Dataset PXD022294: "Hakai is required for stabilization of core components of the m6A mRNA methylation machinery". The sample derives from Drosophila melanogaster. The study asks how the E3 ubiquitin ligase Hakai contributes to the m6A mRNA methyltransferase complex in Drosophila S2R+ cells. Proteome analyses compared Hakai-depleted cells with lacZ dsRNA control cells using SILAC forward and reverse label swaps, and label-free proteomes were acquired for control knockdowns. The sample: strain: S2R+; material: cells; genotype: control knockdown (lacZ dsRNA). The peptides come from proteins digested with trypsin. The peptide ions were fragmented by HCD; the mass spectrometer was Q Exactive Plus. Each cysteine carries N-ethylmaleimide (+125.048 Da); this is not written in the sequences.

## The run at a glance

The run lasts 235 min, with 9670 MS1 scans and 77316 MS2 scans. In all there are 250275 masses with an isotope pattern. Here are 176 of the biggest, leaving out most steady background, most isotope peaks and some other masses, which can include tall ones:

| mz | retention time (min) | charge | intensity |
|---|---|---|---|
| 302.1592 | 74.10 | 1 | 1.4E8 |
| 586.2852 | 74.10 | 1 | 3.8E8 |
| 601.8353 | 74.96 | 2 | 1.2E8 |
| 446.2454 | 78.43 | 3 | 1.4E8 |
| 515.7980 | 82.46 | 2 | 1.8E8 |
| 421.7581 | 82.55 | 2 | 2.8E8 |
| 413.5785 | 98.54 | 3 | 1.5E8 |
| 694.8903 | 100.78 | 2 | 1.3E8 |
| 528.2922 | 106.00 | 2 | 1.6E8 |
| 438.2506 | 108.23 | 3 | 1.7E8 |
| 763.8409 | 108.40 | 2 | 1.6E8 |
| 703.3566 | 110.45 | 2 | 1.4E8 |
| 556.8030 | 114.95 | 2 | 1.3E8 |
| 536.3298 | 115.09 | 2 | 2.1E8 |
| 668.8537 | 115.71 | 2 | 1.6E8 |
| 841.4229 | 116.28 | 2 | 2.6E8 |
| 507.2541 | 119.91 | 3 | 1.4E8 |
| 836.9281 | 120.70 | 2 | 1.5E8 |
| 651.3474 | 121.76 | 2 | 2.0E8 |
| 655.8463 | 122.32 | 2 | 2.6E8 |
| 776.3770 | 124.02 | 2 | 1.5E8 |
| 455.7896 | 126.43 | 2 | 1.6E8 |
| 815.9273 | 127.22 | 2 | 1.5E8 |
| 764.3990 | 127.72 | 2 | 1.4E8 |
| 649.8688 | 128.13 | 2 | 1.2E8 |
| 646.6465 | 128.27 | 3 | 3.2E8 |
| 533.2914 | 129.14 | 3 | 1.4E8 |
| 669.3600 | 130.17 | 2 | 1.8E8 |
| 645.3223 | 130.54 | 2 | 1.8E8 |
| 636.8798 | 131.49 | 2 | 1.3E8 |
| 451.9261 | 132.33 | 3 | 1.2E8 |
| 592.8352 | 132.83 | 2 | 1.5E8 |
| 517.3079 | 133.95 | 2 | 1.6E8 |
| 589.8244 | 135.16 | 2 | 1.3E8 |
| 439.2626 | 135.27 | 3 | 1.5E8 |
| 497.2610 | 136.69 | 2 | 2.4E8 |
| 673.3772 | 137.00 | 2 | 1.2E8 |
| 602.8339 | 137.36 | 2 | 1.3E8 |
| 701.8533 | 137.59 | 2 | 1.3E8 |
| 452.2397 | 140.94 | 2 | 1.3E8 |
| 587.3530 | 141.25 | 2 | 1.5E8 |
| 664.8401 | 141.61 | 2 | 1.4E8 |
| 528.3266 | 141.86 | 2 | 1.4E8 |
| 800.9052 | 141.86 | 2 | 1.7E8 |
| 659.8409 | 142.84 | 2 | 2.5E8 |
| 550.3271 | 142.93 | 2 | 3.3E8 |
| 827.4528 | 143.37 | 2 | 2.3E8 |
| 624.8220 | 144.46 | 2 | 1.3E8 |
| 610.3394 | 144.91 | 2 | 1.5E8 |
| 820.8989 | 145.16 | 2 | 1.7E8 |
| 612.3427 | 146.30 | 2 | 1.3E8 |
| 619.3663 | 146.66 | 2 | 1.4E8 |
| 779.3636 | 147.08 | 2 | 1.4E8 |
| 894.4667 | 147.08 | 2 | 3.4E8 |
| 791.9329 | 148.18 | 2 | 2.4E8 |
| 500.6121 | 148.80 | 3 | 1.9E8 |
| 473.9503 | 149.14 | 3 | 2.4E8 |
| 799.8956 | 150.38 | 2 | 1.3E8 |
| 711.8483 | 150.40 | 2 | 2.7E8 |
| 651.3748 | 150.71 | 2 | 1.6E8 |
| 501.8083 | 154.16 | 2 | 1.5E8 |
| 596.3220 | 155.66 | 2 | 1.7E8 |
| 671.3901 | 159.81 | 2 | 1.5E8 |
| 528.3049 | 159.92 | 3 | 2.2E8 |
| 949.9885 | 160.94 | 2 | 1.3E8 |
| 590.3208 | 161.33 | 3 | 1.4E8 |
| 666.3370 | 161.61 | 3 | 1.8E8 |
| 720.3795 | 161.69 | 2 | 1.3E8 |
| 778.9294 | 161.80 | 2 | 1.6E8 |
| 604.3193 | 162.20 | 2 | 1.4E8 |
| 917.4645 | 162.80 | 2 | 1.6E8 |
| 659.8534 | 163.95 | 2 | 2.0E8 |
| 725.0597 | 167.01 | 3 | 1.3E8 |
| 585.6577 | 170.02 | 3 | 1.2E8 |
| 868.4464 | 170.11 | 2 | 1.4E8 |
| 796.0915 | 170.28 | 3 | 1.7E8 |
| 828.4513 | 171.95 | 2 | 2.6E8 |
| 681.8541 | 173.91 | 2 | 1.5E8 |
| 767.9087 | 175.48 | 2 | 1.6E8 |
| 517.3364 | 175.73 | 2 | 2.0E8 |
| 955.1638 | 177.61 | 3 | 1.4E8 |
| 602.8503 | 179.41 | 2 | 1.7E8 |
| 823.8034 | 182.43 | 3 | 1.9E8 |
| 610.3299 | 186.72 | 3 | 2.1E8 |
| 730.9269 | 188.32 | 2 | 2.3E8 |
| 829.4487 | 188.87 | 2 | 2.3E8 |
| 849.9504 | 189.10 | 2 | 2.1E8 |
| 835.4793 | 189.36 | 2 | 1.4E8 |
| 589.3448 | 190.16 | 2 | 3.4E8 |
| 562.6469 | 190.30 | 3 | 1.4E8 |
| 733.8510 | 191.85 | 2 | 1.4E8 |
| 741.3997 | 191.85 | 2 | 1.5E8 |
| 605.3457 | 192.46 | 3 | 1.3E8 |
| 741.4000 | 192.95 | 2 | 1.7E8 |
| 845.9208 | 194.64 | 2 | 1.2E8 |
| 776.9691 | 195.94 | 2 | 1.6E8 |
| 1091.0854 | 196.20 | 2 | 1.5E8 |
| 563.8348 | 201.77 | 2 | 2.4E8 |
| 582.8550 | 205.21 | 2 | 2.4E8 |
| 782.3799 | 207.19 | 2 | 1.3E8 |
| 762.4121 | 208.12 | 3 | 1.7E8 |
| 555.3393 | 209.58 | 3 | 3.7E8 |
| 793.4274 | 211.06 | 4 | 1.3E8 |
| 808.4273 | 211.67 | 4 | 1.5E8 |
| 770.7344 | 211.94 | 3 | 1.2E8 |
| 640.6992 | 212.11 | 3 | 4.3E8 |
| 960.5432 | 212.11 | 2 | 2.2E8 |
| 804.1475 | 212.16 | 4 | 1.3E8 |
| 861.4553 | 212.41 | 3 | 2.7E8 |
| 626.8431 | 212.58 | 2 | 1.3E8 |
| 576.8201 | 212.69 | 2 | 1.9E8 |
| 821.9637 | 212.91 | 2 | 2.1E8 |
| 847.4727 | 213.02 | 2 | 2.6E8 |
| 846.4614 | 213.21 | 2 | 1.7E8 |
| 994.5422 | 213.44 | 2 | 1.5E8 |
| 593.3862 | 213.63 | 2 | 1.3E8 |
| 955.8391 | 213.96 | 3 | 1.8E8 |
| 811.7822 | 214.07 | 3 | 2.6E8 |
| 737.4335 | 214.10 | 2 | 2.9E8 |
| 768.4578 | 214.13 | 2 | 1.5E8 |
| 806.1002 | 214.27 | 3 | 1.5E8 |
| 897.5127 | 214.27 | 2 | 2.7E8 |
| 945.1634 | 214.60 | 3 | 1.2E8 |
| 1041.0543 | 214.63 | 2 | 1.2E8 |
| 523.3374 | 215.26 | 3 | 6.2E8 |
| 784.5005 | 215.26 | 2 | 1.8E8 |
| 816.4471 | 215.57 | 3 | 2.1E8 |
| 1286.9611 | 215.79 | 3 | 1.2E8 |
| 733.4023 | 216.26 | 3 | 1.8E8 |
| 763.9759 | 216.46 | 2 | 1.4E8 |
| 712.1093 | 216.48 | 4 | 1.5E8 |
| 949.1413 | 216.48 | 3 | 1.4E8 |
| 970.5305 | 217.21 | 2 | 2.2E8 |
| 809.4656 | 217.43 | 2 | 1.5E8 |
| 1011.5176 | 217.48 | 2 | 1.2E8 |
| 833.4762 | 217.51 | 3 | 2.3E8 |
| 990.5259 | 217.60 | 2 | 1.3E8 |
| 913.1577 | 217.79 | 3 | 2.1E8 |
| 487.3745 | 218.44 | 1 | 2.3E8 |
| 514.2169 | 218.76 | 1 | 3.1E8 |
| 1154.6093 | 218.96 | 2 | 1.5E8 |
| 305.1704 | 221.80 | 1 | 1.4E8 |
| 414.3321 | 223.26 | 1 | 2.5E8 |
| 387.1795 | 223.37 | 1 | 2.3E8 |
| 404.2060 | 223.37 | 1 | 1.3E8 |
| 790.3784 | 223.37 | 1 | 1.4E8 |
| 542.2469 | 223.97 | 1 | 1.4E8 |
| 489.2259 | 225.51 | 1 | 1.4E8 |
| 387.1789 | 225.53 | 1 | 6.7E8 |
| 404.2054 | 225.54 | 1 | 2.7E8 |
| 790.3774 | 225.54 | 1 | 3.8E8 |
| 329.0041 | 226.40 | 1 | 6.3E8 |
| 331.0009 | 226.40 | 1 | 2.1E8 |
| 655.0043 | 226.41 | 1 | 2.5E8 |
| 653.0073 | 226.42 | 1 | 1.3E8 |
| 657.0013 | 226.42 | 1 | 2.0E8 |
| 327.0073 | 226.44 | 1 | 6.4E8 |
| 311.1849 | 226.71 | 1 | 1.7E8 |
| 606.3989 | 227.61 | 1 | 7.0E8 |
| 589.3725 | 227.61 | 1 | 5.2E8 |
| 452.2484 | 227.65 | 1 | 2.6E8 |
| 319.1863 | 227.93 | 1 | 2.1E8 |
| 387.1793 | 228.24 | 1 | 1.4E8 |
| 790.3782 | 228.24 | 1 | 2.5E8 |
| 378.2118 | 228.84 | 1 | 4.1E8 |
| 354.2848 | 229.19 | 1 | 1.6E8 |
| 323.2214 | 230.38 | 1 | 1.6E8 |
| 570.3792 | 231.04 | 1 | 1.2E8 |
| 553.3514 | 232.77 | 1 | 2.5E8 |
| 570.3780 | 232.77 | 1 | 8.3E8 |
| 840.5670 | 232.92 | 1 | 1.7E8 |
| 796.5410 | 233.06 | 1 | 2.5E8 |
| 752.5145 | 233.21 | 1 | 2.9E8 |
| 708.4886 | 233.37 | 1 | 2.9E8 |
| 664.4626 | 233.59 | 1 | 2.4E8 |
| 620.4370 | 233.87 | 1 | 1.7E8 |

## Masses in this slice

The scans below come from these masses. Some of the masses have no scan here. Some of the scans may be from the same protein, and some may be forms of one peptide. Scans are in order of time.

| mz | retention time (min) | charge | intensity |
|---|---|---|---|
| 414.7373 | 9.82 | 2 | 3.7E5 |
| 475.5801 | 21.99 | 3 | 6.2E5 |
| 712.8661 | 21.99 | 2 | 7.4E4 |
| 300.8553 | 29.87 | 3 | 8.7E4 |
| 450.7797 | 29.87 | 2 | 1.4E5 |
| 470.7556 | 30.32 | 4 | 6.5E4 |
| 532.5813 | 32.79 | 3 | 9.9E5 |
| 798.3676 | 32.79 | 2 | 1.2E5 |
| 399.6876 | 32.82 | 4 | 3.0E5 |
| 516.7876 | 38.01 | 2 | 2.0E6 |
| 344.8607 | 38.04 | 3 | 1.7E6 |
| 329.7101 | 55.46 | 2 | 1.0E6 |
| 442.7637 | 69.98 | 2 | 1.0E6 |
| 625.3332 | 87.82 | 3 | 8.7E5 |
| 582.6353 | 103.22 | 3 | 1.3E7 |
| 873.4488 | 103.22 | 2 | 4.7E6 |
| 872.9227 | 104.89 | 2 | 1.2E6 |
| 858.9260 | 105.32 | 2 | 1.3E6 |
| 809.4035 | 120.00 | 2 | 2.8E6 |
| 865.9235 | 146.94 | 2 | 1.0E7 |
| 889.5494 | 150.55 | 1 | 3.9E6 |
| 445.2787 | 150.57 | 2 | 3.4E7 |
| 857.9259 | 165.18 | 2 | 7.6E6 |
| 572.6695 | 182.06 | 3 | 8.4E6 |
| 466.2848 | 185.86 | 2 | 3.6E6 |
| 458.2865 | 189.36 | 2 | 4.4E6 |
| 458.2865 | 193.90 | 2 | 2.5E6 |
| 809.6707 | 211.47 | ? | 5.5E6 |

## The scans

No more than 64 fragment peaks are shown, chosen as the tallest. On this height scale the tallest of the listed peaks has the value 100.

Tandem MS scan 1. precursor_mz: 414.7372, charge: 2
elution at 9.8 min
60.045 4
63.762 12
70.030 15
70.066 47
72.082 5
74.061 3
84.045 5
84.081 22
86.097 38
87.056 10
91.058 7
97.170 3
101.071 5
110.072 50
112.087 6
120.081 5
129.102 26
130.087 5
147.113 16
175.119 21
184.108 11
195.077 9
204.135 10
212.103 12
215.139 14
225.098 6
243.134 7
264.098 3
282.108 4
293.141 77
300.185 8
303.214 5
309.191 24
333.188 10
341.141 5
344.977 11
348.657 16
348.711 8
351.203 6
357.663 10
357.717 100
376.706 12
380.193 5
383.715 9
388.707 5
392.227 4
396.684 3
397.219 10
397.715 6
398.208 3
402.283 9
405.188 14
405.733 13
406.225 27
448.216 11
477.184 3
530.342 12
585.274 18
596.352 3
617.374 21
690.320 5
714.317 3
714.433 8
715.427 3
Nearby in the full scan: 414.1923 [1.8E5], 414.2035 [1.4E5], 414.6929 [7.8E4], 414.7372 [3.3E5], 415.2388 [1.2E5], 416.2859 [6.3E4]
Candidate sequences:
  NPSQVKR (99%)
Source protein: Ribosome quality control complex subunit NEMF homolog (Clbn, Q9VBX1)
Fragment matches: {"60.045": "immonium S", "70.066": "immonium P", "72.082": "immonium V", "84.045": "immonium Q-NH3", "84.081": "immonium K-NH3", "87.056": "a1", "101.071": "immonium Q", "112.087": "immonium R-NH3", "175.119": "y1", "184.108": "a2", "195.077": "b2-NH3", "212.103": "b2", "282.108": "b3-NH3", "300.185": "y5-H2O²⁺", "303.214": "y2", "309.191": "y5²⁺", "348.711": "y6-H2O²⁺", "357.717": "y6²⁺", "402.283": "y3", "405.733": "precursor-H2O²⁺", "406.225": "precursor-NH3²⁺", "530.342": "y4", "617.374": "y5", "714.433": "y6"}

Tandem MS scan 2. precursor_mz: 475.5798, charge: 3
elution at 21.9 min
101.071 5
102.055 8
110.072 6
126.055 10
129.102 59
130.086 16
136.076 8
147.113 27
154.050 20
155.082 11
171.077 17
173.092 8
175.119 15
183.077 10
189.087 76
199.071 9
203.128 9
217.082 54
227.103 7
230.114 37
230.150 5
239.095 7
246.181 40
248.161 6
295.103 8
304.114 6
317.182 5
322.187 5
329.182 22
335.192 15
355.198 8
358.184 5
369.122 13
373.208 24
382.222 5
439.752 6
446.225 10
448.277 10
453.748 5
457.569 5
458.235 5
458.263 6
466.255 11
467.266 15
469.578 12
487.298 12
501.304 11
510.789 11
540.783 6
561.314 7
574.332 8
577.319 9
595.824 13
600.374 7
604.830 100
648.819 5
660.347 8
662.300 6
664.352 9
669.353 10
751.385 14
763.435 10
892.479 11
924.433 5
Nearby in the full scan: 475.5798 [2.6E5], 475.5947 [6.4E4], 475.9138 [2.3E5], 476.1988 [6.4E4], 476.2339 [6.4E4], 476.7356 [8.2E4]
Candidate sequences:
  SESTKEYVKPEK (99%)
Source protein: Ribosome quality control complex subunit NEMF homolog (Clbn, Q9VBX1)
Fragment matches: {"102.055": "immonium E", "129.102": "y1-H2O", "130.086": "y1-NH3", "136.076": "immonium Y", "147.113": "y1", "189.087": "a2", "199.071": "b2-H2O", "217.082": "b2", "227.103": "int. PE", "230.150": "int. TK", "304.114": "b3", "317.182": "int. STK", "355.198": "y3-H2O", "373.208": "y3", "382.222": "y6²⁺", "446.225": "int. ESTK", "469.578": "precursor-H2O³⁺", "501.304": "y4", "510.789": "y8²⁺", "561.314": "y9²⁺", "595.824": "y10-H2O²⁺", "600.374": "y5", "604.830": "y10²⁺", "660.347": "y11-H2O²⁺", "662.300": "b6", "669.353": "y11²⁺", "763.435": "y6", "892.479": "y7", "924.433": "b8"}

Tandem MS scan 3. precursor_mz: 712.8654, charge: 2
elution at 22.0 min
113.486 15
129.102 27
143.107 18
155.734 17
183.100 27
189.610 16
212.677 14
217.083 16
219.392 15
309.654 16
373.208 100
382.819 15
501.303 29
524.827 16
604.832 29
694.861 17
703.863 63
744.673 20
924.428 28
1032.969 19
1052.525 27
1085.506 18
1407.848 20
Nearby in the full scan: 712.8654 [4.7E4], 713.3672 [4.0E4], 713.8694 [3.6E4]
Same neutral mass as scan 2, in a different charge state and at about the same time. Recurring here: that scan's b2, b8, y3, y4 and y10²⁺.
Candidate sequences:
  SESTKEYVKPEK (90%)
Source protein: Ribosome quality control complex subunit NEMF homolog (Clbn, Q9VBX1)
Fragment matches: {"129.102": "y1-H2O", "217.083": "b2", "373.208": "y3", "501.303": "y4", "604.832": "y10²⁺", "703.863": "precursor-H2O²⁺", "924.428": "b8", "1052.525": "b9"}

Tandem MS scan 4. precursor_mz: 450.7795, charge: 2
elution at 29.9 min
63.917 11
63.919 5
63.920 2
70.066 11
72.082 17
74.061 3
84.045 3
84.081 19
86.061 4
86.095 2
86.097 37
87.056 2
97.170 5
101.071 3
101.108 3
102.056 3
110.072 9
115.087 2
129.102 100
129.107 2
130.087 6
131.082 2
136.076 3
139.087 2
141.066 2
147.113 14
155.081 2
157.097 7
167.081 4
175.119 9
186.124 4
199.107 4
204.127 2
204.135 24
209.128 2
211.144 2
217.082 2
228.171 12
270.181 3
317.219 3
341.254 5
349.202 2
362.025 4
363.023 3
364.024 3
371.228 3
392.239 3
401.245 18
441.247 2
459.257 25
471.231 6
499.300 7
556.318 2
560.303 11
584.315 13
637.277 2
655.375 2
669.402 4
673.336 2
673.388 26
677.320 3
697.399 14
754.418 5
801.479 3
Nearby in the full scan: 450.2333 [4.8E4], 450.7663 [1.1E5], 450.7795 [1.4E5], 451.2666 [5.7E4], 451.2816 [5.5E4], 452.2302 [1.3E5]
Candidate sequences:
  VKLTPGTGK (98%)
Source protein: Ribosome quality control complex subunit NEMF homolog (Clbn, Q9VBX1)
Fragment matches: {"70.066": "immonium P", "72.082": "immonium V", "74.061": "immonium T", "84.081": "immonium K-NH3", "86.097": "immonium L/I", "101.108": "immonium K", "129.102": "y1-H2O", "130.087": "y1-NH3", "147.113": "y1", "155.081": "int. PG", "186.124": "y2-H2O", "199.107": "int. TP", "204.135": "y2", "211.144": "b2-NH3", "228.171": "b2", "270.181": "b5²⁺", "341.254": "b3", "392.239": "y8-H2O²⁺", "401.245": "y8²⁺", "441.247": "y5-H2O", "459.257": "y5", "560.303": "y6", "655.375": "y7-H2O", "673.388": "y7", "801.479": "y8"}

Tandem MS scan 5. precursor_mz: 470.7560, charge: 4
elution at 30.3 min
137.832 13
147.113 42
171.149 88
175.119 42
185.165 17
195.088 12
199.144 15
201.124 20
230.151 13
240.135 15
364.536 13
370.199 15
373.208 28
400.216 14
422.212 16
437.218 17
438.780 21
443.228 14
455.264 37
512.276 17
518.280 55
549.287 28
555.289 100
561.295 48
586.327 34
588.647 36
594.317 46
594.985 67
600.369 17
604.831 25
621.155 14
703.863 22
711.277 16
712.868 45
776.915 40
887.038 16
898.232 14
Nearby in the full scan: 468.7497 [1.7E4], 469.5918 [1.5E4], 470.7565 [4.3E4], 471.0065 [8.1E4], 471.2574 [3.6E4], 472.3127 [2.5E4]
Relative to scan 2, this peptide measures about 455.28 Da heavier. Recurring here: that scan's y1, y3, y5 and y10²⁺.
Candidate sequences:
  VVEKSESTKEYVKPEK (95%)
Source protein: Ribosome quality control complex subunit NEMF homolog (Clbn, Q9VBX1)
Fragment matches: {"147.113": "y1", "171.149": "a2", "199.144": "b2", "230.151": "int. TK", "373.208": "y3", "422.212": "b8-NH3²⁺", "518.280": "y13³⁺", "561.295": "y14³⁺", "594.317": "y15³⁺", "600.369": "y5", "604.831": "y10²⁺", "703.863": "y12-H2O²⁺", "712.868": "y12²⁺", "776.915": "y13²⁺"}

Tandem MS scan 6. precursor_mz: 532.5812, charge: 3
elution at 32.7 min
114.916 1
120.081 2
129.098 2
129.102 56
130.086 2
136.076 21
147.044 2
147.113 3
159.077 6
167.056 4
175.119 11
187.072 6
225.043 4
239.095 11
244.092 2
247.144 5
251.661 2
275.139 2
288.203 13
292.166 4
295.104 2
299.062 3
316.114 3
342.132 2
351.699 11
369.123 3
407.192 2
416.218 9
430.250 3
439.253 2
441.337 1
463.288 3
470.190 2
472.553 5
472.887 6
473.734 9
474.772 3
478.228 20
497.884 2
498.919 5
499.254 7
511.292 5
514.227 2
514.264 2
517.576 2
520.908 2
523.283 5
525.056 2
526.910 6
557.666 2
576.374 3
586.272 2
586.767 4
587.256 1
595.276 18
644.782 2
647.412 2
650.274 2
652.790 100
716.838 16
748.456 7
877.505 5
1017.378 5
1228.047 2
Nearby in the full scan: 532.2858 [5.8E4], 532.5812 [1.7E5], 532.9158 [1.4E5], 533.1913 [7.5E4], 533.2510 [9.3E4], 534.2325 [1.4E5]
Candidate sequences:
  YKDQDDEEREIR (99%)
Source protein: Ribosome quality control complex subunit NEMF homolog (Clbn, Q9VBX1)
Fragment matches: {"136.076": "immonium Y", "175.119": "y1", "244.092": "int. DQ", "275.139": "b2-NH3", "288.203": "y2", "292.166": "b2", "351.699": "y5²⁺", "407.192": "b3", "416.218": "y6²⁺", "473.734": "y7²⁺", "478.228": "y11³⁺", "526.910": "precursor-NH3³⁺", "586.272": "y9-H2O²⁺", "586.767": "y9-NH3²⁺", "595.276": "y9²⁺", "650.274": "b5", "652.790": "y10²⁺", "716.838": "y11²⁺"}

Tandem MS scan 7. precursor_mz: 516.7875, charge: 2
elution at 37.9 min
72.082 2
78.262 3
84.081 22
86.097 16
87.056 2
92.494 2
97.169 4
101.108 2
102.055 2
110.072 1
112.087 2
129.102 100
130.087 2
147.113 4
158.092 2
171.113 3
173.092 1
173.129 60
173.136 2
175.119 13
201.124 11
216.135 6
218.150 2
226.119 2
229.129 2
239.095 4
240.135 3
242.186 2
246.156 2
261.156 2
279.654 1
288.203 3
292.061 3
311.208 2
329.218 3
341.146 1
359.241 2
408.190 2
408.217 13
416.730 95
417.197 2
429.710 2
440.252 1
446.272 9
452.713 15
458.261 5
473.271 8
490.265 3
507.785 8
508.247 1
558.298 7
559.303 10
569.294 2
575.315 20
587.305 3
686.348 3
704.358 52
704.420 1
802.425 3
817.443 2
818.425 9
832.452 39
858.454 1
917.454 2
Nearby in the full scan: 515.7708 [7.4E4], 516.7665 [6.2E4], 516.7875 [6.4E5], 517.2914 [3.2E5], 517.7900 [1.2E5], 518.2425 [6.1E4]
Candidate sequences:
  SIKEESLAR (99%)
Source protein: Ribosome quality control complex subunit NEMF homolog (Clbn, Q9VBX1)
Fragment matches: {"84.081": "immonium K-NH3", "86.097": "immonium L/I", "101.108": "immonium K", "102.055": "immonium E", "112.087": "immonium R-NH3", "158.092": "y1-NH3", "173.129": "a2", "175.119": "y1", "201.124": "b2", "229.129": "y2-NH3", "242.186": "int. IK", "246.156": "y2", "311.208": "b3-H2O", "329.218": "b3", "359.241": "y3", "408.217": "y7-NH3²⁺", "416.730": "y7²⁺", "440.252": "b4-H2O", "446.272": "y4", "458.261": "b4", "473.271": "y8²⁺", "507.785": "precursor-H2O²⁺", "569.294": "b5-H2O", "575.315": "y5", "587.305": "b5", "686.348": "y6-H2O", "704.358": "y6", "832.452": "y7", "858.454": "b8"}

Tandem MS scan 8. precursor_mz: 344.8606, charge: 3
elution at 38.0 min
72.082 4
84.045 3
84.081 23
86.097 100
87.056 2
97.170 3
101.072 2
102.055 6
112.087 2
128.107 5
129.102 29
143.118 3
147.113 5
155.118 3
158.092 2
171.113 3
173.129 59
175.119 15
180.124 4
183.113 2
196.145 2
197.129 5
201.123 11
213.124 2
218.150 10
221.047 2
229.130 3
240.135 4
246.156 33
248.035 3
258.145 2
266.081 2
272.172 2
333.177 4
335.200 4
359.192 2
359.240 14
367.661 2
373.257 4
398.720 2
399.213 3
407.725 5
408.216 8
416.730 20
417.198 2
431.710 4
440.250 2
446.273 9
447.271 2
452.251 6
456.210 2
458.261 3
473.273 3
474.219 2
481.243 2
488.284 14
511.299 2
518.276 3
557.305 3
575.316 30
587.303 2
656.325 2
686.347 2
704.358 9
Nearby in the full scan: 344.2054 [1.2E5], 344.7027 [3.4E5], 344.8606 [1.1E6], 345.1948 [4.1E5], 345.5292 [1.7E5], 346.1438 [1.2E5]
Same neutral mass as scan 7, at another charge and at about the same time. The peaks in common include that scan's y1, y2, y3, y4, y5, y6, y7²⁺ and y8²⁺.
Candidate sequences:
  SIKEESLAR (99%)
Source protein: Ribosome quality control complex subunit NEMF homolog (Clbn, Q9VBX1)
Fragment matches: {"84.045": "immonium E-H2O", "84.081": "immonium K-NH3", "86.097": "immonium L/I", "102.055": "immonium E", "112.087": "immonium R-NH3", "158.092": "y1-NH3", "173.129": "a2", "175.119": "y1", "180.124": "y3²⁺", "183.113": "b2-H2O", "201.123": "b2", "229.130": "y2-NH3", "240.135": "int. KE-H2O", "246.156": "y2", "258.145": "int. KE", "359.240": "y3", "407.725": "y7-H2O²⁺", "408.216": "y7-NH3²⁺", "416.730": "y7²⁺", "440.250": "b4-H2O", "446.273": "y4", "458.261": "b4", "473.273": "y8²⁺", "474.219": "int. KEES", "557.305": "y5-H2O", "575.316": "y5", "587.303": "b5", "656.325": "b6-H2O", "686.347": "y6-H2O", "704.358": "y6"}

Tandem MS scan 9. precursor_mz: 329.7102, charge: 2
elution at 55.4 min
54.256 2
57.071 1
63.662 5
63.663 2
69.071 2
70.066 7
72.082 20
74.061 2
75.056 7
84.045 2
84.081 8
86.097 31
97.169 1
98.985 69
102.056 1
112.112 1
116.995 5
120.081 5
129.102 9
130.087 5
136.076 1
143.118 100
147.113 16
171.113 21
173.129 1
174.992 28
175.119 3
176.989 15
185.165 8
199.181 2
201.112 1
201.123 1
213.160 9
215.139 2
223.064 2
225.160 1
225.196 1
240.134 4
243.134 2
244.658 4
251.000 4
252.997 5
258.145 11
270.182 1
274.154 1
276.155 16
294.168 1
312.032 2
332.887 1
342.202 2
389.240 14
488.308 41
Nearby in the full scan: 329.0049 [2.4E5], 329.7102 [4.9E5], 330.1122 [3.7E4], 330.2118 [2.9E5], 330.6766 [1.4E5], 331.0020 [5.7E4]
Candidate sequences: not identified

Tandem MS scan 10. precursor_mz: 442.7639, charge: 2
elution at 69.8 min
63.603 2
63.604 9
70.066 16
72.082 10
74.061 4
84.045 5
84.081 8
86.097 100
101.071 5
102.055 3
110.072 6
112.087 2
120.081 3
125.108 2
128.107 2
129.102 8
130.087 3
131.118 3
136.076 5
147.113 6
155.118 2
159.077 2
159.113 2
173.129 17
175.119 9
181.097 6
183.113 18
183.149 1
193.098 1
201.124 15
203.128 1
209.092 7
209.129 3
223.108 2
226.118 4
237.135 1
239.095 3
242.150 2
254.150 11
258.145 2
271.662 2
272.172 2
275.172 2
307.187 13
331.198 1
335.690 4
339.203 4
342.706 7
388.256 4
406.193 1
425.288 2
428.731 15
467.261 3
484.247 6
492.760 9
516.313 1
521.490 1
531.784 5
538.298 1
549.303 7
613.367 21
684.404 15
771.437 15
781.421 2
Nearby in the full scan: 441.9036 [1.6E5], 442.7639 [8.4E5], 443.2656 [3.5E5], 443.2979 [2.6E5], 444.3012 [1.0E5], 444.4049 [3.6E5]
Candidate sequences:
  LSAPQLQK (99%)
Source protein: Ribosome quality control complex subunit NEMF homolog (Clbn, Q9VBX1)
Fragment matches: {"70.066": "immonium P", "84.045": "immonium Q-NH3", "84.081": "immonium K-NH3", "86.097": "immonium L/I", "101.071": "immonium Q", "129.102": "y1-H2O", "130.087": "y1-NH3", "147.113": "y1", "159.077": "int. SA", "173.129": "a2", "183.113": "b2-H2O", "201.124": "b2", "226.118": "int. PQ", "242.150": "int. QL", "254.150": "b3-H2O", "258.145": "y2-NH3", "275.172": "y2", "307.187": "y5²⁺", "339.203": "int. PQL", "342.706": "y6²⁺", "388.256": "y3", "467.261": "int. PQLQ", "516.313": "y4", "613.367": "y5", "684.404": "y6", "771.437": "y7"}

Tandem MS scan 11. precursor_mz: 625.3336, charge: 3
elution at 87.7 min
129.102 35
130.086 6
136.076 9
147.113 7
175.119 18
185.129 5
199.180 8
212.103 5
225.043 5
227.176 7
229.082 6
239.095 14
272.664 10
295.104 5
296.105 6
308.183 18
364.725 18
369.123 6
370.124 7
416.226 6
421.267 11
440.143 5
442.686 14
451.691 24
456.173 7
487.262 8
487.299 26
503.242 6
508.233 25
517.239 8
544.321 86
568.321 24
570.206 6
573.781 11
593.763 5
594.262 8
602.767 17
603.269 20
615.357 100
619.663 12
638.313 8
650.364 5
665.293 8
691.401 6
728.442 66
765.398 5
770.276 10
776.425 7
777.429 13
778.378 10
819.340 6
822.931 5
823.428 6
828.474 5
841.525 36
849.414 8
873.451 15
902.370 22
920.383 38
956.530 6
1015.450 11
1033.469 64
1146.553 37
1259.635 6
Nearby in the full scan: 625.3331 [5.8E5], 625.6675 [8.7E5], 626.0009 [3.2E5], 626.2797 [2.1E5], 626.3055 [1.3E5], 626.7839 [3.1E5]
Candidate sequences:
  KTDDEETTIILAGPSRK (99%)
Source protein: Ribosome quality control complex subunit NEMF homolog (Clbn, Q9VBX1)
Fragment matches: {"129.102": "y1-H2O", "130.086": "y1-NH3", "147.113": "y1", "185.129": "int. LA", "199.180": "int. II-CO", "227.176": "int. II", "272.664": "y5²⁺", "308.183": "y6²⁺", "364.725": "y7²⁺", "421.267": "y8²⁺", "451.691": "b8-H2O²⁺", "487.299": "y4", "508.233": "b9-H2O²⁺", "517.239": "b9²⁺", "544.321": "y5", "573.781": "b10²⁺", "615.357": "y6", "619.663": "precursor-NH3³⁺", "728.442": "y7", "819.340": "b7", "822.931": "y15²⁺", "823.428": "y15²⁺+i", "841.525": "y8", "873.451": "y16²⁺", "902.370": "b8-H2O", "920.383": "b8", "1015.450": "b9-H2O", "1033.469": "b9", "1146.553": "b10", "1259.635": "b11"}

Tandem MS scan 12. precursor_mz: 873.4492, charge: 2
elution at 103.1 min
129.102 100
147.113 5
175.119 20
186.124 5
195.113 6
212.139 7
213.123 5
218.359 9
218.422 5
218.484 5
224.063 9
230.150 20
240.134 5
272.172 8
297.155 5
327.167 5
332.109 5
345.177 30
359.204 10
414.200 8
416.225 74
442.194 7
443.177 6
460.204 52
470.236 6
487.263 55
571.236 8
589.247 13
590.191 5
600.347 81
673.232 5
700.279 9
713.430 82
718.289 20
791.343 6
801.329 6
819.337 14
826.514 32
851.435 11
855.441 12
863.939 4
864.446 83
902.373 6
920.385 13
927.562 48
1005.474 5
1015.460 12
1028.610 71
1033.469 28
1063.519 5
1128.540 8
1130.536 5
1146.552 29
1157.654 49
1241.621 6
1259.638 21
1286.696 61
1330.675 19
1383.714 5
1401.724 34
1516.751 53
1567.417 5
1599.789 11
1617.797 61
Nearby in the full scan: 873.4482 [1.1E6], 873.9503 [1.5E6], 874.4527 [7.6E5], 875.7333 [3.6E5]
Compared with scan 11, the neutral mass is about 128.10 Da lighter. Shared peaks include that scan's b7, b8, b9, b10 and b11. Moved by the same mass: scan 11's y4 to 359.204 (y3 here), y5 to 416.225 (y4 here), y6 to 487.263 (y5 here), y7 to 600.347 (y6 here), y8 to 713.430 (y7 here).
Candidate sequences:
  KTDDEETTIILAGPSR (99%)
Source protein: Ribosome quality control complex subunit NEMF homolog (Clbn, Q9VBX1)
Fragment matches: {"175.119": "y1", "212.139": "b2-H2O", "213.123": "b2-NH3", "230.150": "b2", "327.167": "b3-H2O", "332.109": "int. TDD", "345.177": "b3", "359.204": "y3", "416.225": "y4", "442.194": "b4-H2O", "443.177": "b4-NH3", "460.204": "b4", "470.236": "y5-NH3", "487.263": "y5", "571.236": "b5-H2O", "589.247": "b5", "600.347": "y6", "700.279": "b6-H2O", "713.430": "y7", "718.289": "b6", "791.343": "a7", "801.329": "b7-H2O", "819.337": "b7", "826.514": "y8", "864.446": "precursor-H2O²⁺", "902.373": "b8-H2O", "920.385": "b8", "927.562": "y9", "1005.474": "a9", "1015.460": "b9-H2O", "1028.610": "y10", "1033.469": "b9", "1128.540": "b10-H2O", "1146.552": "b10", "1157.654": "y11", "1241.621": "b11-H2O", "1259.638": "b11", "1286.696": "y12", "1330.675": "b12", "1383.714": "y13-H2O", "1401.724": "y13", "1516.751": "y14", "1599.789": "y15-H2O", "1617.797": "y15"}

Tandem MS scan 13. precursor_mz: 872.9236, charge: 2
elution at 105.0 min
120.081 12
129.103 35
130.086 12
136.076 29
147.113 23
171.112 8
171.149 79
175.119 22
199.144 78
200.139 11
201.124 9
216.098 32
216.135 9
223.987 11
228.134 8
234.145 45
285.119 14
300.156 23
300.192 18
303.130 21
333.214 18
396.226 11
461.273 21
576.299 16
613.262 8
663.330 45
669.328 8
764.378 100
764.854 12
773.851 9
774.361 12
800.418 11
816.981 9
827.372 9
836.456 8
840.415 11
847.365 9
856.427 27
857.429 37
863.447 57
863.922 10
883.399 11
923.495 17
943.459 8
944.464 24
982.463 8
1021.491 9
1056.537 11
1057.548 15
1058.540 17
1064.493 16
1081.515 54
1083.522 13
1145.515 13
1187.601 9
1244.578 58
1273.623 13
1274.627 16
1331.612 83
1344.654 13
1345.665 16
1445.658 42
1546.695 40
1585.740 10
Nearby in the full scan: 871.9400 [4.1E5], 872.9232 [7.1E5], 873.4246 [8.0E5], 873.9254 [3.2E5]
Candidate sequences:
  VVTNSYW(diox)VTSDQVSK (90%)
Source protein: Ribosome quality control complex subunit NEMF homolog (Clbn, Q9VBX1)
Fragment matches: {"129.103": "y1-H2O", "130.086": "y1-NH3", "136.076": "immonium Y", "147.113": "y1", "171.149": "a2", "199.144": "b2", "200.139": "int. QV-CO", "201.124": "int. VT", "216.098": "int. TN", "216.135": "y2-H2O", "228.134": "int. QV", "234.145": "y2", "285.119": "int. TNS-H2O", "300.192": "b3", "303.130": "int. TNS", "333.214": "y3", "396.226": "b4-H2O", "461.273": "y4", "576.299": "y5", "663.330": "y6", "764.378": "y7", "764.854": "y13-H2O²⁺", "773.851": "y13²⁺", "863.447": "y8", "863.922": "precursor-H2O²⁺", "1081.515": "y9", "1244.578": "y10", "1331.612": "y11", "1445.658": "y12", "1546.695": "y13"}

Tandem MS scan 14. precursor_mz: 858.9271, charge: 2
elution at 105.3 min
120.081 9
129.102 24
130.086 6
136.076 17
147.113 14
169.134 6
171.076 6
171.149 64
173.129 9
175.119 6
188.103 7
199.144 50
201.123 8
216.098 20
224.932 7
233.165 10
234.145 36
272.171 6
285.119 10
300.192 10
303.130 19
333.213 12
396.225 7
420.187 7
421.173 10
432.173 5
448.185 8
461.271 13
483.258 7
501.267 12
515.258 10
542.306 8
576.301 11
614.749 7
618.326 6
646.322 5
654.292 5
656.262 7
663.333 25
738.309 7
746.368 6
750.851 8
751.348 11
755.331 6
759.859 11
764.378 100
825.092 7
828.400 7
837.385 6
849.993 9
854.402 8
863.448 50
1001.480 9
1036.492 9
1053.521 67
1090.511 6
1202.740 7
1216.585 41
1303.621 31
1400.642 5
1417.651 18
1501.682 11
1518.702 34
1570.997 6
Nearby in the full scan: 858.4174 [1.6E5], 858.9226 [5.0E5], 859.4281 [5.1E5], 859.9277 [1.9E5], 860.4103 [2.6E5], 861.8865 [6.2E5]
Against scan 13, this peptide measures about 27.99 Da lighter. Shared peaks include that scan's y1, y2, y3, y4, y5, y6, y7 and y8. Moved by the same mass: scan 13's y9 to 1053.521, y10 to 1216.585, y11 to 1303.621, y12 to 1417.651, y13 to 1518.702.
Candidate sequences:
  VVTNSYW(kyn)VTSDQVSK (90%)
Source protein: Ribosome quality control complex subunit NEMF homolog (Clbn, Q9VBX1)
Fragment matches: {"129.102": "y1-H2O", "130.086": "y1-NH3", "136.076": "immonium Y", "147.113": "y1", "171.149": "a2", "173.129": "int. VT-CO", "188.103": "int. TN-CO", "199.144": "b2", "201.123": "int. VT", "216.098": "int. TN", "234.145": "y2", "285.119": "int. TNS-H2O", "300.192": "b3", "303.130": "int. TNS", "333.213": "y3", "396.225": "b4-H2O", "432.173": "int. TSDQ", "461.271": "y4", "483.258": "b5-H2O", "501.267": "b5", "576.301": "y5", "646.322": "b6-H2O", "663.333": "y6", "746.368": "y7-H2O", "750.851": "y13-H2O²⁺", "751.348": "y13-NH3²⁺", "759.859": "y13²⁺", "764.378": "y7", "837.385": "b7-NH3", "854.402": "b7", "863.448": "y8", "1053.521": "y9", "1216.585": "y10", "1303.621": "y11", "1400.642": "y12-NH3", "1417.651": "y12", "1501.682": "y13-NH3", "1518.702": "y13"}

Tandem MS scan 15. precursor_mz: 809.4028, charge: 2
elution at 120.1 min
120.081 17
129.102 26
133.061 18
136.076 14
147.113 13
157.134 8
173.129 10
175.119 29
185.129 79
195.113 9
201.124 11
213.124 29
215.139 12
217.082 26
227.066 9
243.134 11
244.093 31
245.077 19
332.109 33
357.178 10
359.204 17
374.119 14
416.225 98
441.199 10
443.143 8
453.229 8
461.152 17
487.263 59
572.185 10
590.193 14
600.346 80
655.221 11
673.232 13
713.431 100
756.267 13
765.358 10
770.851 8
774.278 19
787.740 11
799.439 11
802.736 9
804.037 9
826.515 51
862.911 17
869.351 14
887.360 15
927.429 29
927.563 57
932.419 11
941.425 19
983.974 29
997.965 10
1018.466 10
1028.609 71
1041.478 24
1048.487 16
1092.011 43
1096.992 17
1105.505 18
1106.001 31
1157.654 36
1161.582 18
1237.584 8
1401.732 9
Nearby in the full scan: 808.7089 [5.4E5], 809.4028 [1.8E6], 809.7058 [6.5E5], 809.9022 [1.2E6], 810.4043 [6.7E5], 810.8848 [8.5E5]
Relative to scan 12, the neutral mass is about 128.09 Da lighter. Recurring here: scan 12's y5, y6, y7, y8, y9, y10, y11 and y13. Shifted by that mass: that scan's b3 to 217.082 (b2 here), b4 to 332.109 (b3 here), b5 to 461.152 (b4 here), b6 to 590.193 (b5 here), b10 to 1018.466 (b9 here).
Candidate sequences:
  TDDEETTIILAGPSR (99%)
Source protein: Ribosome quality control complex subunit NEMF homolog (Clbn, Q9VBX1)
Fragment matches: {"157.134": "int. LA-CO", "175.119": "y1", "185.129": "int. LA", "215.139": "int. TI", "217.082": "b2", "227.066": "int. DE-H2O", "245.077": "int. DE", "332.109": "b3", "359.204": "y3", "374.119": "int. DEE", "416.225": "y4", "443.143": "b4-H2O", "461.152": "b4", "487.263": "y5", "572.185": "b5-H2O", "590.193": "b5", "600.346": "y6", "673.232": "b6-H2O", "713.431": "y7", "774.278": "b7-H2O", "826.515": "y8", "887.360": "b8-H2O", "927.563": "y9", "1018.466": "b9", "1028.609": "y10", "1157.654": "y11", "1401.732": "y13"}

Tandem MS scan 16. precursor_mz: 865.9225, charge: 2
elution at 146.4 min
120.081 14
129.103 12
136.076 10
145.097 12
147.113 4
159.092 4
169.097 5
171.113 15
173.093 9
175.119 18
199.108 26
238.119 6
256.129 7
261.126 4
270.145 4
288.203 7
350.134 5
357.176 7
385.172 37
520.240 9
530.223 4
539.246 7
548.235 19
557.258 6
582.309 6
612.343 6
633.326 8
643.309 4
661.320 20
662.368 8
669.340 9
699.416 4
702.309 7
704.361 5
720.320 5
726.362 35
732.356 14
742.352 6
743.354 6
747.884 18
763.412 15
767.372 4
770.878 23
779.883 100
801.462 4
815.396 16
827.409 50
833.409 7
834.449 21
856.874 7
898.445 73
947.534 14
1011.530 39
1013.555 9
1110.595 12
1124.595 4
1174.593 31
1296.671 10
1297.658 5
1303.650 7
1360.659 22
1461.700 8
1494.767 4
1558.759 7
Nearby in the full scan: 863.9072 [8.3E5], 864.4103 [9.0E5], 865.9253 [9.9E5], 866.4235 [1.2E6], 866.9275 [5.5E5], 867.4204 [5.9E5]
Candidate sequences:
  TAPTGEYLATGSFM(ox)IR (99%)
Source protein: Ribosome quality control complex subunit NEMF homolog (Clbn, Q9VBX1)
Fragment matches: {"120.081": "immonium F", "136.076": "immonium Y", "145.097": "a2", "169.097": "int. AP", "171.113": "int. PT-CO", "173.093": "b2", "175.119": "y1", "199.108": "int. PT", "238.119": "int. PTG-H2O", "256.129": "int. PTG", "261.126": "int. M(ox)I", "270.145": "b3", "288.203": "y2", "350.134": "int. GEY", "385.172": "int. PTGE", "539.246": "b6-H2O", "548.235": "int. PTGEY", "557.258": "b6", "582.309": "y4", "661.320": "int. PTGEYL", "669.340": "y5", "702.309": "b7-H2O", "720.320": "b7", "726.362": "y6", "747.884": "y14-CH4SO²⁺", "763.412": "y7-CH4SO", "770.878": "y14-H2O²⁺", "779.883": "y14²⁺", "815.396": "y15²⁺", "827.409": "y7", "833.409": "b8", "834.449": "y8-CH4SO", "898.445": "y8", "947.534": "y9-CH4SO", "1011.530": "y9", "1110.595": "y10-CH4SO", "1174.593": "y10", "1360.659": "y12", "1461.700": "y13", "1494.767": "y14-CH4SO", "1558.759": "y14"}

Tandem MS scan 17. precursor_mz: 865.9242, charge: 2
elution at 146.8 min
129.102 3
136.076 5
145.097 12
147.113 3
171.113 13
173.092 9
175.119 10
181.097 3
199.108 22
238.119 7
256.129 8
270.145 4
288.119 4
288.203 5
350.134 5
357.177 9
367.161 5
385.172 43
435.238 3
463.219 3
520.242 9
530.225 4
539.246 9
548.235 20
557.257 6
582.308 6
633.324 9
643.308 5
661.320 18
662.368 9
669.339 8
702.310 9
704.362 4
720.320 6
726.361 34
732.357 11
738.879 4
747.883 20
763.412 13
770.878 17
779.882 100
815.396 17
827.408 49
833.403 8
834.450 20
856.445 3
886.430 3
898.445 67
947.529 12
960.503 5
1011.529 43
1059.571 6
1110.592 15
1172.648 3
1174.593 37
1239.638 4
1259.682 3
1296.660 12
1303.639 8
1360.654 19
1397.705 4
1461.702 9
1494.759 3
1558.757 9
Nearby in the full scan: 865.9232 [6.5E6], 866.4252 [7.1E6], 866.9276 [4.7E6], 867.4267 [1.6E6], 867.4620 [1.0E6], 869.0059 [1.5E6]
Same precursor as scan 16 and at about the same time. Shared peaks include that scan's y8, y9, y10, y12, y13, y14, y14²⁺ and y15²⁺.
Candidate sequences:
  TAPTGEYLATGSFM(ox)IR (99%)
Source protein: Ribosome quality control complex subunit NEMF homolog (Clbn, Q9VBX1)
Fragment matches: {"136.076": "immonium Y", "145.097": "a2", "171.113": "int. PT-CO", "173.092": "b2", "175.119": "y1", "181.097": "int. PT-H2O", "199.108": "int. PT", "238.119": "int. PTG-H2O", "256.129": "int. PTG", "270.145": "b3", "288.119": "int. TGE", "288.203": "y2", "350.134": "int. GEY", "385.172": "int. PTGE", "435.238": "y3", "463.219": "int. GEYL", "539.246": "b6-H2O", "548.235": "int. PTGEY", "557.257": "b6", "582.308": "y4", "661.320": "int. PTGEYL", "669.339": "y5", "702.310": "b7-H2O", "720.320": "b7", "726.361": "y6", "747.883": "y14-CH4SO²⁺", "763.412": "y7-CH4SO", "770.878": "y14-H2O²⁺", "779.882": "y14²⁺", "815.396": "y15²⁺", "827.408": "y7", "833.403": "b8", "834.450": "y8-CH4SO", "886.430": "b9-H2O", "898.445": "y8", "947.529": "y9-CH4SO", "1011.529": "y9", "1110.592": "y10-CH4SO", "1174.593": "y10", "1239.638": "y11-CH4SO", "1296.660": "y12-CH4SO", "1303.639": "y11", "1360.654": "y12", "1397.705": "y13-CH4SO", "1461.702": "y13", "1494.759": "y14-CH4SO", "1558.757": "y14"}

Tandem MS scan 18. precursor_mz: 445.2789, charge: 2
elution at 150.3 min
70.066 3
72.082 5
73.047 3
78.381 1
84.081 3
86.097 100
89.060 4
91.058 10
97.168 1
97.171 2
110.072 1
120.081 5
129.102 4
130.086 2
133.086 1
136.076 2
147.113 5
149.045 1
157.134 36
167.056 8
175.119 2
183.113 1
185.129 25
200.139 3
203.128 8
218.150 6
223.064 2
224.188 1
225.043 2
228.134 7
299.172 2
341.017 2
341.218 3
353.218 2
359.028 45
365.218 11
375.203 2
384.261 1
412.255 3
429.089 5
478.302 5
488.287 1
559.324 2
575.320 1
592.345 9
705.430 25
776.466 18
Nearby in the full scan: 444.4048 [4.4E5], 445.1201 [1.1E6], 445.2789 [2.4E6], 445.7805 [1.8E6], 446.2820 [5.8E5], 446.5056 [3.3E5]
Candidate sequences:
  LALNIFAK (99%)
Source protein: Ribosome quality control complex subunit NEMF homolog (Clbn, Q9VBX1)
Fragment matches: {"84.081": "immonium K-NH3", "86.097": "immonium L/I", "120.081": "immonium F", "129.102": "y1-H2O", "130.086": "y1-NH3", "147.113": "y1", "157.134": "a2", "185.129": "b2", "200.139": "y2-H2O", "218.150": "y2", "228.134": "int. LN", "299.172": "int. ALN", "341.218": "int. LNI", "353.218": "y6²⁺", "365.218": "y3", "375.203": "int. NIF", "384.261": "a4", "412.255": "b4", "478.302": "y4", "488.287": "int. LNIF", "575.320": "y5-NH3", "592.345": "y5", "705.430": "y6", "776.466": "y7"}

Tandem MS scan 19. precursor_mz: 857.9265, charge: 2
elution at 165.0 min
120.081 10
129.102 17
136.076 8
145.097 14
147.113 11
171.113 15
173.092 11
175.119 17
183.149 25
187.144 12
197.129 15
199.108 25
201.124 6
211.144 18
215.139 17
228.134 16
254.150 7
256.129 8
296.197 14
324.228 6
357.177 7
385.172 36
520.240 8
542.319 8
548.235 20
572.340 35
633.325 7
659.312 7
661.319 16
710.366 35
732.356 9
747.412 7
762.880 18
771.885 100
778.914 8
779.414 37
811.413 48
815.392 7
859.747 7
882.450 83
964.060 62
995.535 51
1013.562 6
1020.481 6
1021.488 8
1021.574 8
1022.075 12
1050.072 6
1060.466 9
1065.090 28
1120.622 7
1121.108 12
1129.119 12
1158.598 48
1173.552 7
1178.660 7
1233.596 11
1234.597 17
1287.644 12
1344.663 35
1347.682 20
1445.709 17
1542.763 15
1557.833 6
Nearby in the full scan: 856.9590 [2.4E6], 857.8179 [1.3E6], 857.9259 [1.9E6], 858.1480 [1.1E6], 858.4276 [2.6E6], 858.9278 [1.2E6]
Relative to scan 16, the neutral mass is about 15.99 Da lighter. Recurring here: scan 16's b2 and y1. Moved by the same mass: that scan's y6 to 710.366, y7 to 811.413, y8 to 882.450, y9 to 995.535, y10 to 1158.598.
Candidate sequences:
  TAPTGEYLATGSFMIR (99%)
Source protein: Ribosome quality control complex subunit NEMF homolog (Clbn, Q9VBX1)
Fragment matches: {"120.081": "immonium F", "136.076": "immonium Y", "145.097": "a2", "171.113": "int. PT-CO", "173.092": "b2", "175.119": "y1", "199.108": "int. PT", "256.129": "int. PTG", "385.172": "int. PTGE", "548.235": "int. PTGEY", "661.319": "int. PTGEYL", "710.366": "y6", "762.880": "y14-H2O²⁺", "771.885": "y14²⁺", "811.413": "y7", "815.392": "b8-H2O", "882.450": "y8", "995.535": "y9", "1158.598": "y10", "1287.644": "y11", "1344.663": "y12", "1445.709": "y13", "1542.763": "y14"}

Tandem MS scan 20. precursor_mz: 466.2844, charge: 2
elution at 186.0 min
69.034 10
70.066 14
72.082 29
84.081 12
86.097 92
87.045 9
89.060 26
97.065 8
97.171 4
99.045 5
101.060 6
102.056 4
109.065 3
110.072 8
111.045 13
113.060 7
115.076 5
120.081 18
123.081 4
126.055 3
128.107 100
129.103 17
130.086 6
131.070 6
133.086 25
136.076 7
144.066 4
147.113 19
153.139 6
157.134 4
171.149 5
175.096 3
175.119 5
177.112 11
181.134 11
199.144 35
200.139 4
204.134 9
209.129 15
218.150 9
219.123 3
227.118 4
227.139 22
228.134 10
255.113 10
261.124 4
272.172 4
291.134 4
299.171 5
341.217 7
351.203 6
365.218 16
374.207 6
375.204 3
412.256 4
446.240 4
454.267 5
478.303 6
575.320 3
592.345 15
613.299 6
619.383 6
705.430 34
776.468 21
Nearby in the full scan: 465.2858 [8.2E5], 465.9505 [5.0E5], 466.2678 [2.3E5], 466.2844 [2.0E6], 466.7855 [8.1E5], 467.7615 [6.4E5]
Against scan 18, this peptide measures about 42.01 Da heavier. Shared peaks include scan 18's y1, y2, y3, y4, y5, y6 and y7. Shifted by that mass: that scan's b2 to 227.139, b4 to 454.267.
Candidate sequences:
  (ac)-LALNIFAK (90%)
Source protein: Ribosome quality control complex subunit NEMF homolog (Clbn, Q9VBX1)
Fragment matches: {"84.081": "immonium K-NH3", "86.097": "immonium L/I", "120.081": "immonium F", "128.107": "a1", "129.103": "y1-H2O", "130.086": "y1-NH3", "147.113": "y1", "199.144": "a2", "200.139": "y2-H2O", "209.129": "b2-H2O", "218.150": "y2", "227.139": "b2", "228.134": "int. LN", "299.171": "int. ALN", "341.217": "int. LNI", "365.218": "y3", "375.204": "int. NIF", "412.256": "int. ALNI", "446.240": "int. NIFA", "454.267": "b4", "478.303": "y4", "575.320": "y5-NH3", "592.345": "y5", "705.430": "y6", "776.468": "y7"}

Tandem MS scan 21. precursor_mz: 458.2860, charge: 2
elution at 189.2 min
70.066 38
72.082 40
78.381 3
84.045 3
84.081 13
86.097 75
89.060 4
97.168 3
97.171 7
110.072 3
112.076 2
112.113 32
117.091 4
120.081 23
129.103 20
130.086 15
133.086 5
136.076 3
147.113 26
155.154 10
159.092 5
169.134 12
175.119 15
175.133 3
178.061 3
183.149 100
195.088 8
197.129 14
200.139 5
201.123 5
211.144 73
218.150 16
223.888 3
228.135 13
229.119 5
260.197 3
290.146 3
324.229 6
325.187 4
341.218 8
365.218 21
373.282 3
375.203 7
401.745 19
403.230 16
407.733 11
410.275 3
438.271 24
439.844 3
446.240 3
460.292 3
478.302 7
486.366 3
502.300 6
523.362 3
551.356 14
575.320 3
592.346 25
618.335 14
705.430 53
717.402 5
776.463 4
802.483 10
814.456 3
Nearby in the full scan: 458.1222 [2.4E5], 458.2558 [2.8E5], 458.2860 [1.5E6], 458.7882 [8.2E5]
Against scan 18, the neutral mass is about 26.01 Da heavier. Shared peaks include that scan's y1, y2, y3, y4, y5, y6 and y7. Moved by the same mass: scan 18's b2 to 211.144, b4 to 438.271.
Candidate sequences:
  (+26)-LALNIFAK (85%)
Source protein: Ribosome quality control complex subunit NEMF homolog (Clbn, Q9VBX1)
Fragment matches: {"84.081": "immonium K-NH3", "86.097": "immonium L/I", "112.113": "a1", "120.081": "immonium F", "129.103": "y1-H2O", "130.086": "y1-NH3", "147.113": "y1", "183.149": "a2", "200.139": "y2-H2O", "201.123": "y2-NH3", "211.144": "b2", "218.150": "y2", "228.135": "int. LN", "324.229": "b3", "341.218": "int. LNI", "365.218": "y3", "375.203": "int. NIF", "410.275": "a4", "438.271": "b4", "446.240": "int. NIFA", "460.292": "y4-H2O", "478.302": "y4", "523.362": "a5", "551.356": "b5", "575.320": "y5-NH3", "592.346": "y5", "705.430": "y6", "776.463": "y7"}

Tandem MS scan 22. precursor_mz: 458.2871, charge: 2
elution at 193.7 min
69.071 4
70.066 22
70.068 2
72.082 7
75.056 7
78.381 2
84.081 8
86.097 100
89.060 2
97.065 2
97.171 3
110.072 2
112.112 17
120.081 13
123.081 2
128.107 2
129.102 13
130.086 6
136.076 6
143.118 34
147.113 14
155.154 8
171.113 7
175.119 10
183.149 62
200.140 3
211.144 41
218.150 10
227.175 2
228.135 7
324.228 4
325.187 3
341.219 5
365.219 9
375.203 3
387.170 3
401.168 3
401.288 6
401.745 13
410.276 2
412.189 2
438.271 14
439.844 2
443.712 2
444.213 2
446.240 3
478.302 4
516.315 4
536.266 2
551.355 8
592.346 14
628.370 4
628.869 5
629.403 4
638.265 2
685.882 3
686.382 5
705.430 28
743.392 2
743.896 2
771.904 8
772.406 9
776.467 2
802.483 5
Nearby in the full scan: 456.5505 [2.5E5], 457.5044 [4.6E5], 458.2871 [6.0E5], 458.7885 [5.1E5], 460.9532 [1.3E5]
Same precursor as scan 21, but 4 min later. Recurring here: scan 21's b5, y1, y2, y3, y4, y5, y6 and y7.
Candidate sequences:
  (+26)-LALNIFAK (85%)
Source protein: Ribosome quality control complex subunit NEMF homolog (Clbn, Q9VBX1)
Fragment matches: {"84.081": "immonium K-NH3", "86.097": "immonium L/I", "112.112": "a1", "120.081": "immonium F", "129.102": "y1-H2O", "130.086": "y1-NH3", "147.113": "y1", "183.149": "a2", "200.140": "y2-H2O", "211.144": "b2", "218.150": "y2", "228.135": "int. LN", "324.228": "b3", "341.219": "int. LNI", "365.219": "y3", "375.203": "int. NIF", "410.276": "a4", "438.271": "b4", "446.240": "int. NIFA", "478.302": "y4", "551.355": "b5", "592.346": "y5", "705.430": "y6", "776.467": "y7"}

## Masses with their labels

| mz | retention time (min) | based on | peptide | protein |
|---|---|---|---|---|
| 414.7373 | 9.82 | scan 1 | NPSQVKR | Clbn |
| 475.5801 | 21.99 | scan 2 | SESTKEYVKPEK | Clbn |
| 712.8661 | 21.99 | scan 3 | SESTKEYVKPEK | Clbn |
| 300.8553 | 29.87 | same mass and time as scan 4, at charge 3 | VKLTPGTGK | Clbn |
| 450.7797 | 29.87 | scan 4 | VKLTPGTGK | Clbn |
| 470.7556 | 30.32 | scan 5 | VVEKSESTKEYVKPEK | Clbn |
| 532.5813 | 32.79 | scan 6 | YKDQDDEEREIR | Clbn |
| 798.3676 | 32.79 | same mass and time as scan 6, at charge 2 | YKDQDDEEREIR | Clbn |
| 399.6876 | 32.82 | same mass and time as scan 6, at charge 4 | YKDQDDEEREIR | Clbn |
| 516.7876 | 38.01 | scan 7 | SIKEESLAR | Clbn |
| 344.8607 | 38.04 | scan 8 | SIKEESLAR | Clbn |
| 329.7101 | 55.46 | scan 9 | unlabelled | - |
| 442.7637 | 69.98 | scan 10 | LSAPQLQK | Clbn |
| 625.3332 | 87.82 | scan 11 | KTDDEETTIILAGPSRK | Clbn |
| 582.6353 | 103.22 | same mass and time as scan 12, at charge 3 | KTDDEETTIILAGPSR | Clbn |
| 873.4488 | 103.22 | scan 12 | KTDDEETTIILAGPSR | Clbn |
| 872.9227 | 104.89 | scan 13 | VVTNSYW(diox)VTSDQVSK | Clbn |
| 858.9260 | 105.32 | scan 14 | VVTNSYW(kyn)VTSDQVSK | Clbn |
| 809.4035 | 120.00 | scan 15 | TDDEETTIILAGPSR | Clbn |
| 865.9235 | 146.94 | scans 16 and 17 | TAPTGEYLATGSFM(ox)IR | Clbn |
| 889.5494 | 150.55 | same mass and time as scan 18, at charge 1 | LALNIFAK | Clbn |
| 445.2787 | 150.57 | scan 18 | LALNIFAK | Clbn |
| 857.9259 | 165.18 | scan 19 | TAPTGEYLATGSFMIR | Clbn |
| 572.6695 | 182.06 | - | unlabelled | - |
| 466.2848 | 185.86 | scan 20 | (ac)-LALNIFAK | Clbn |
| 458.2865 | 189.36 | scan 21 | (+26)-LALNIFAK | Clbn |
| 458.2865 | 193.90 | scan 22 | (+26)-LALNIFAK | Clbn |
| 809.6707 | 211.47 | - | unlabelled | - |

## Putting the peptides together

- Scans 1, 2, 3, 4, 5, 6, 7, 8, 10, 11, 12, 13, 14, 15, 16, 17, 18, 19, 20, 21 and 22: 13 peptides of Ribosome quality control complex subunit NEMF homolog (Clbn, Q9VBX1). These scans cover residues 607-637, 759-775, 808-814, 827-838, 857-872, 930-938, 945-952, 966-974 and 982-989 of its 992 residues.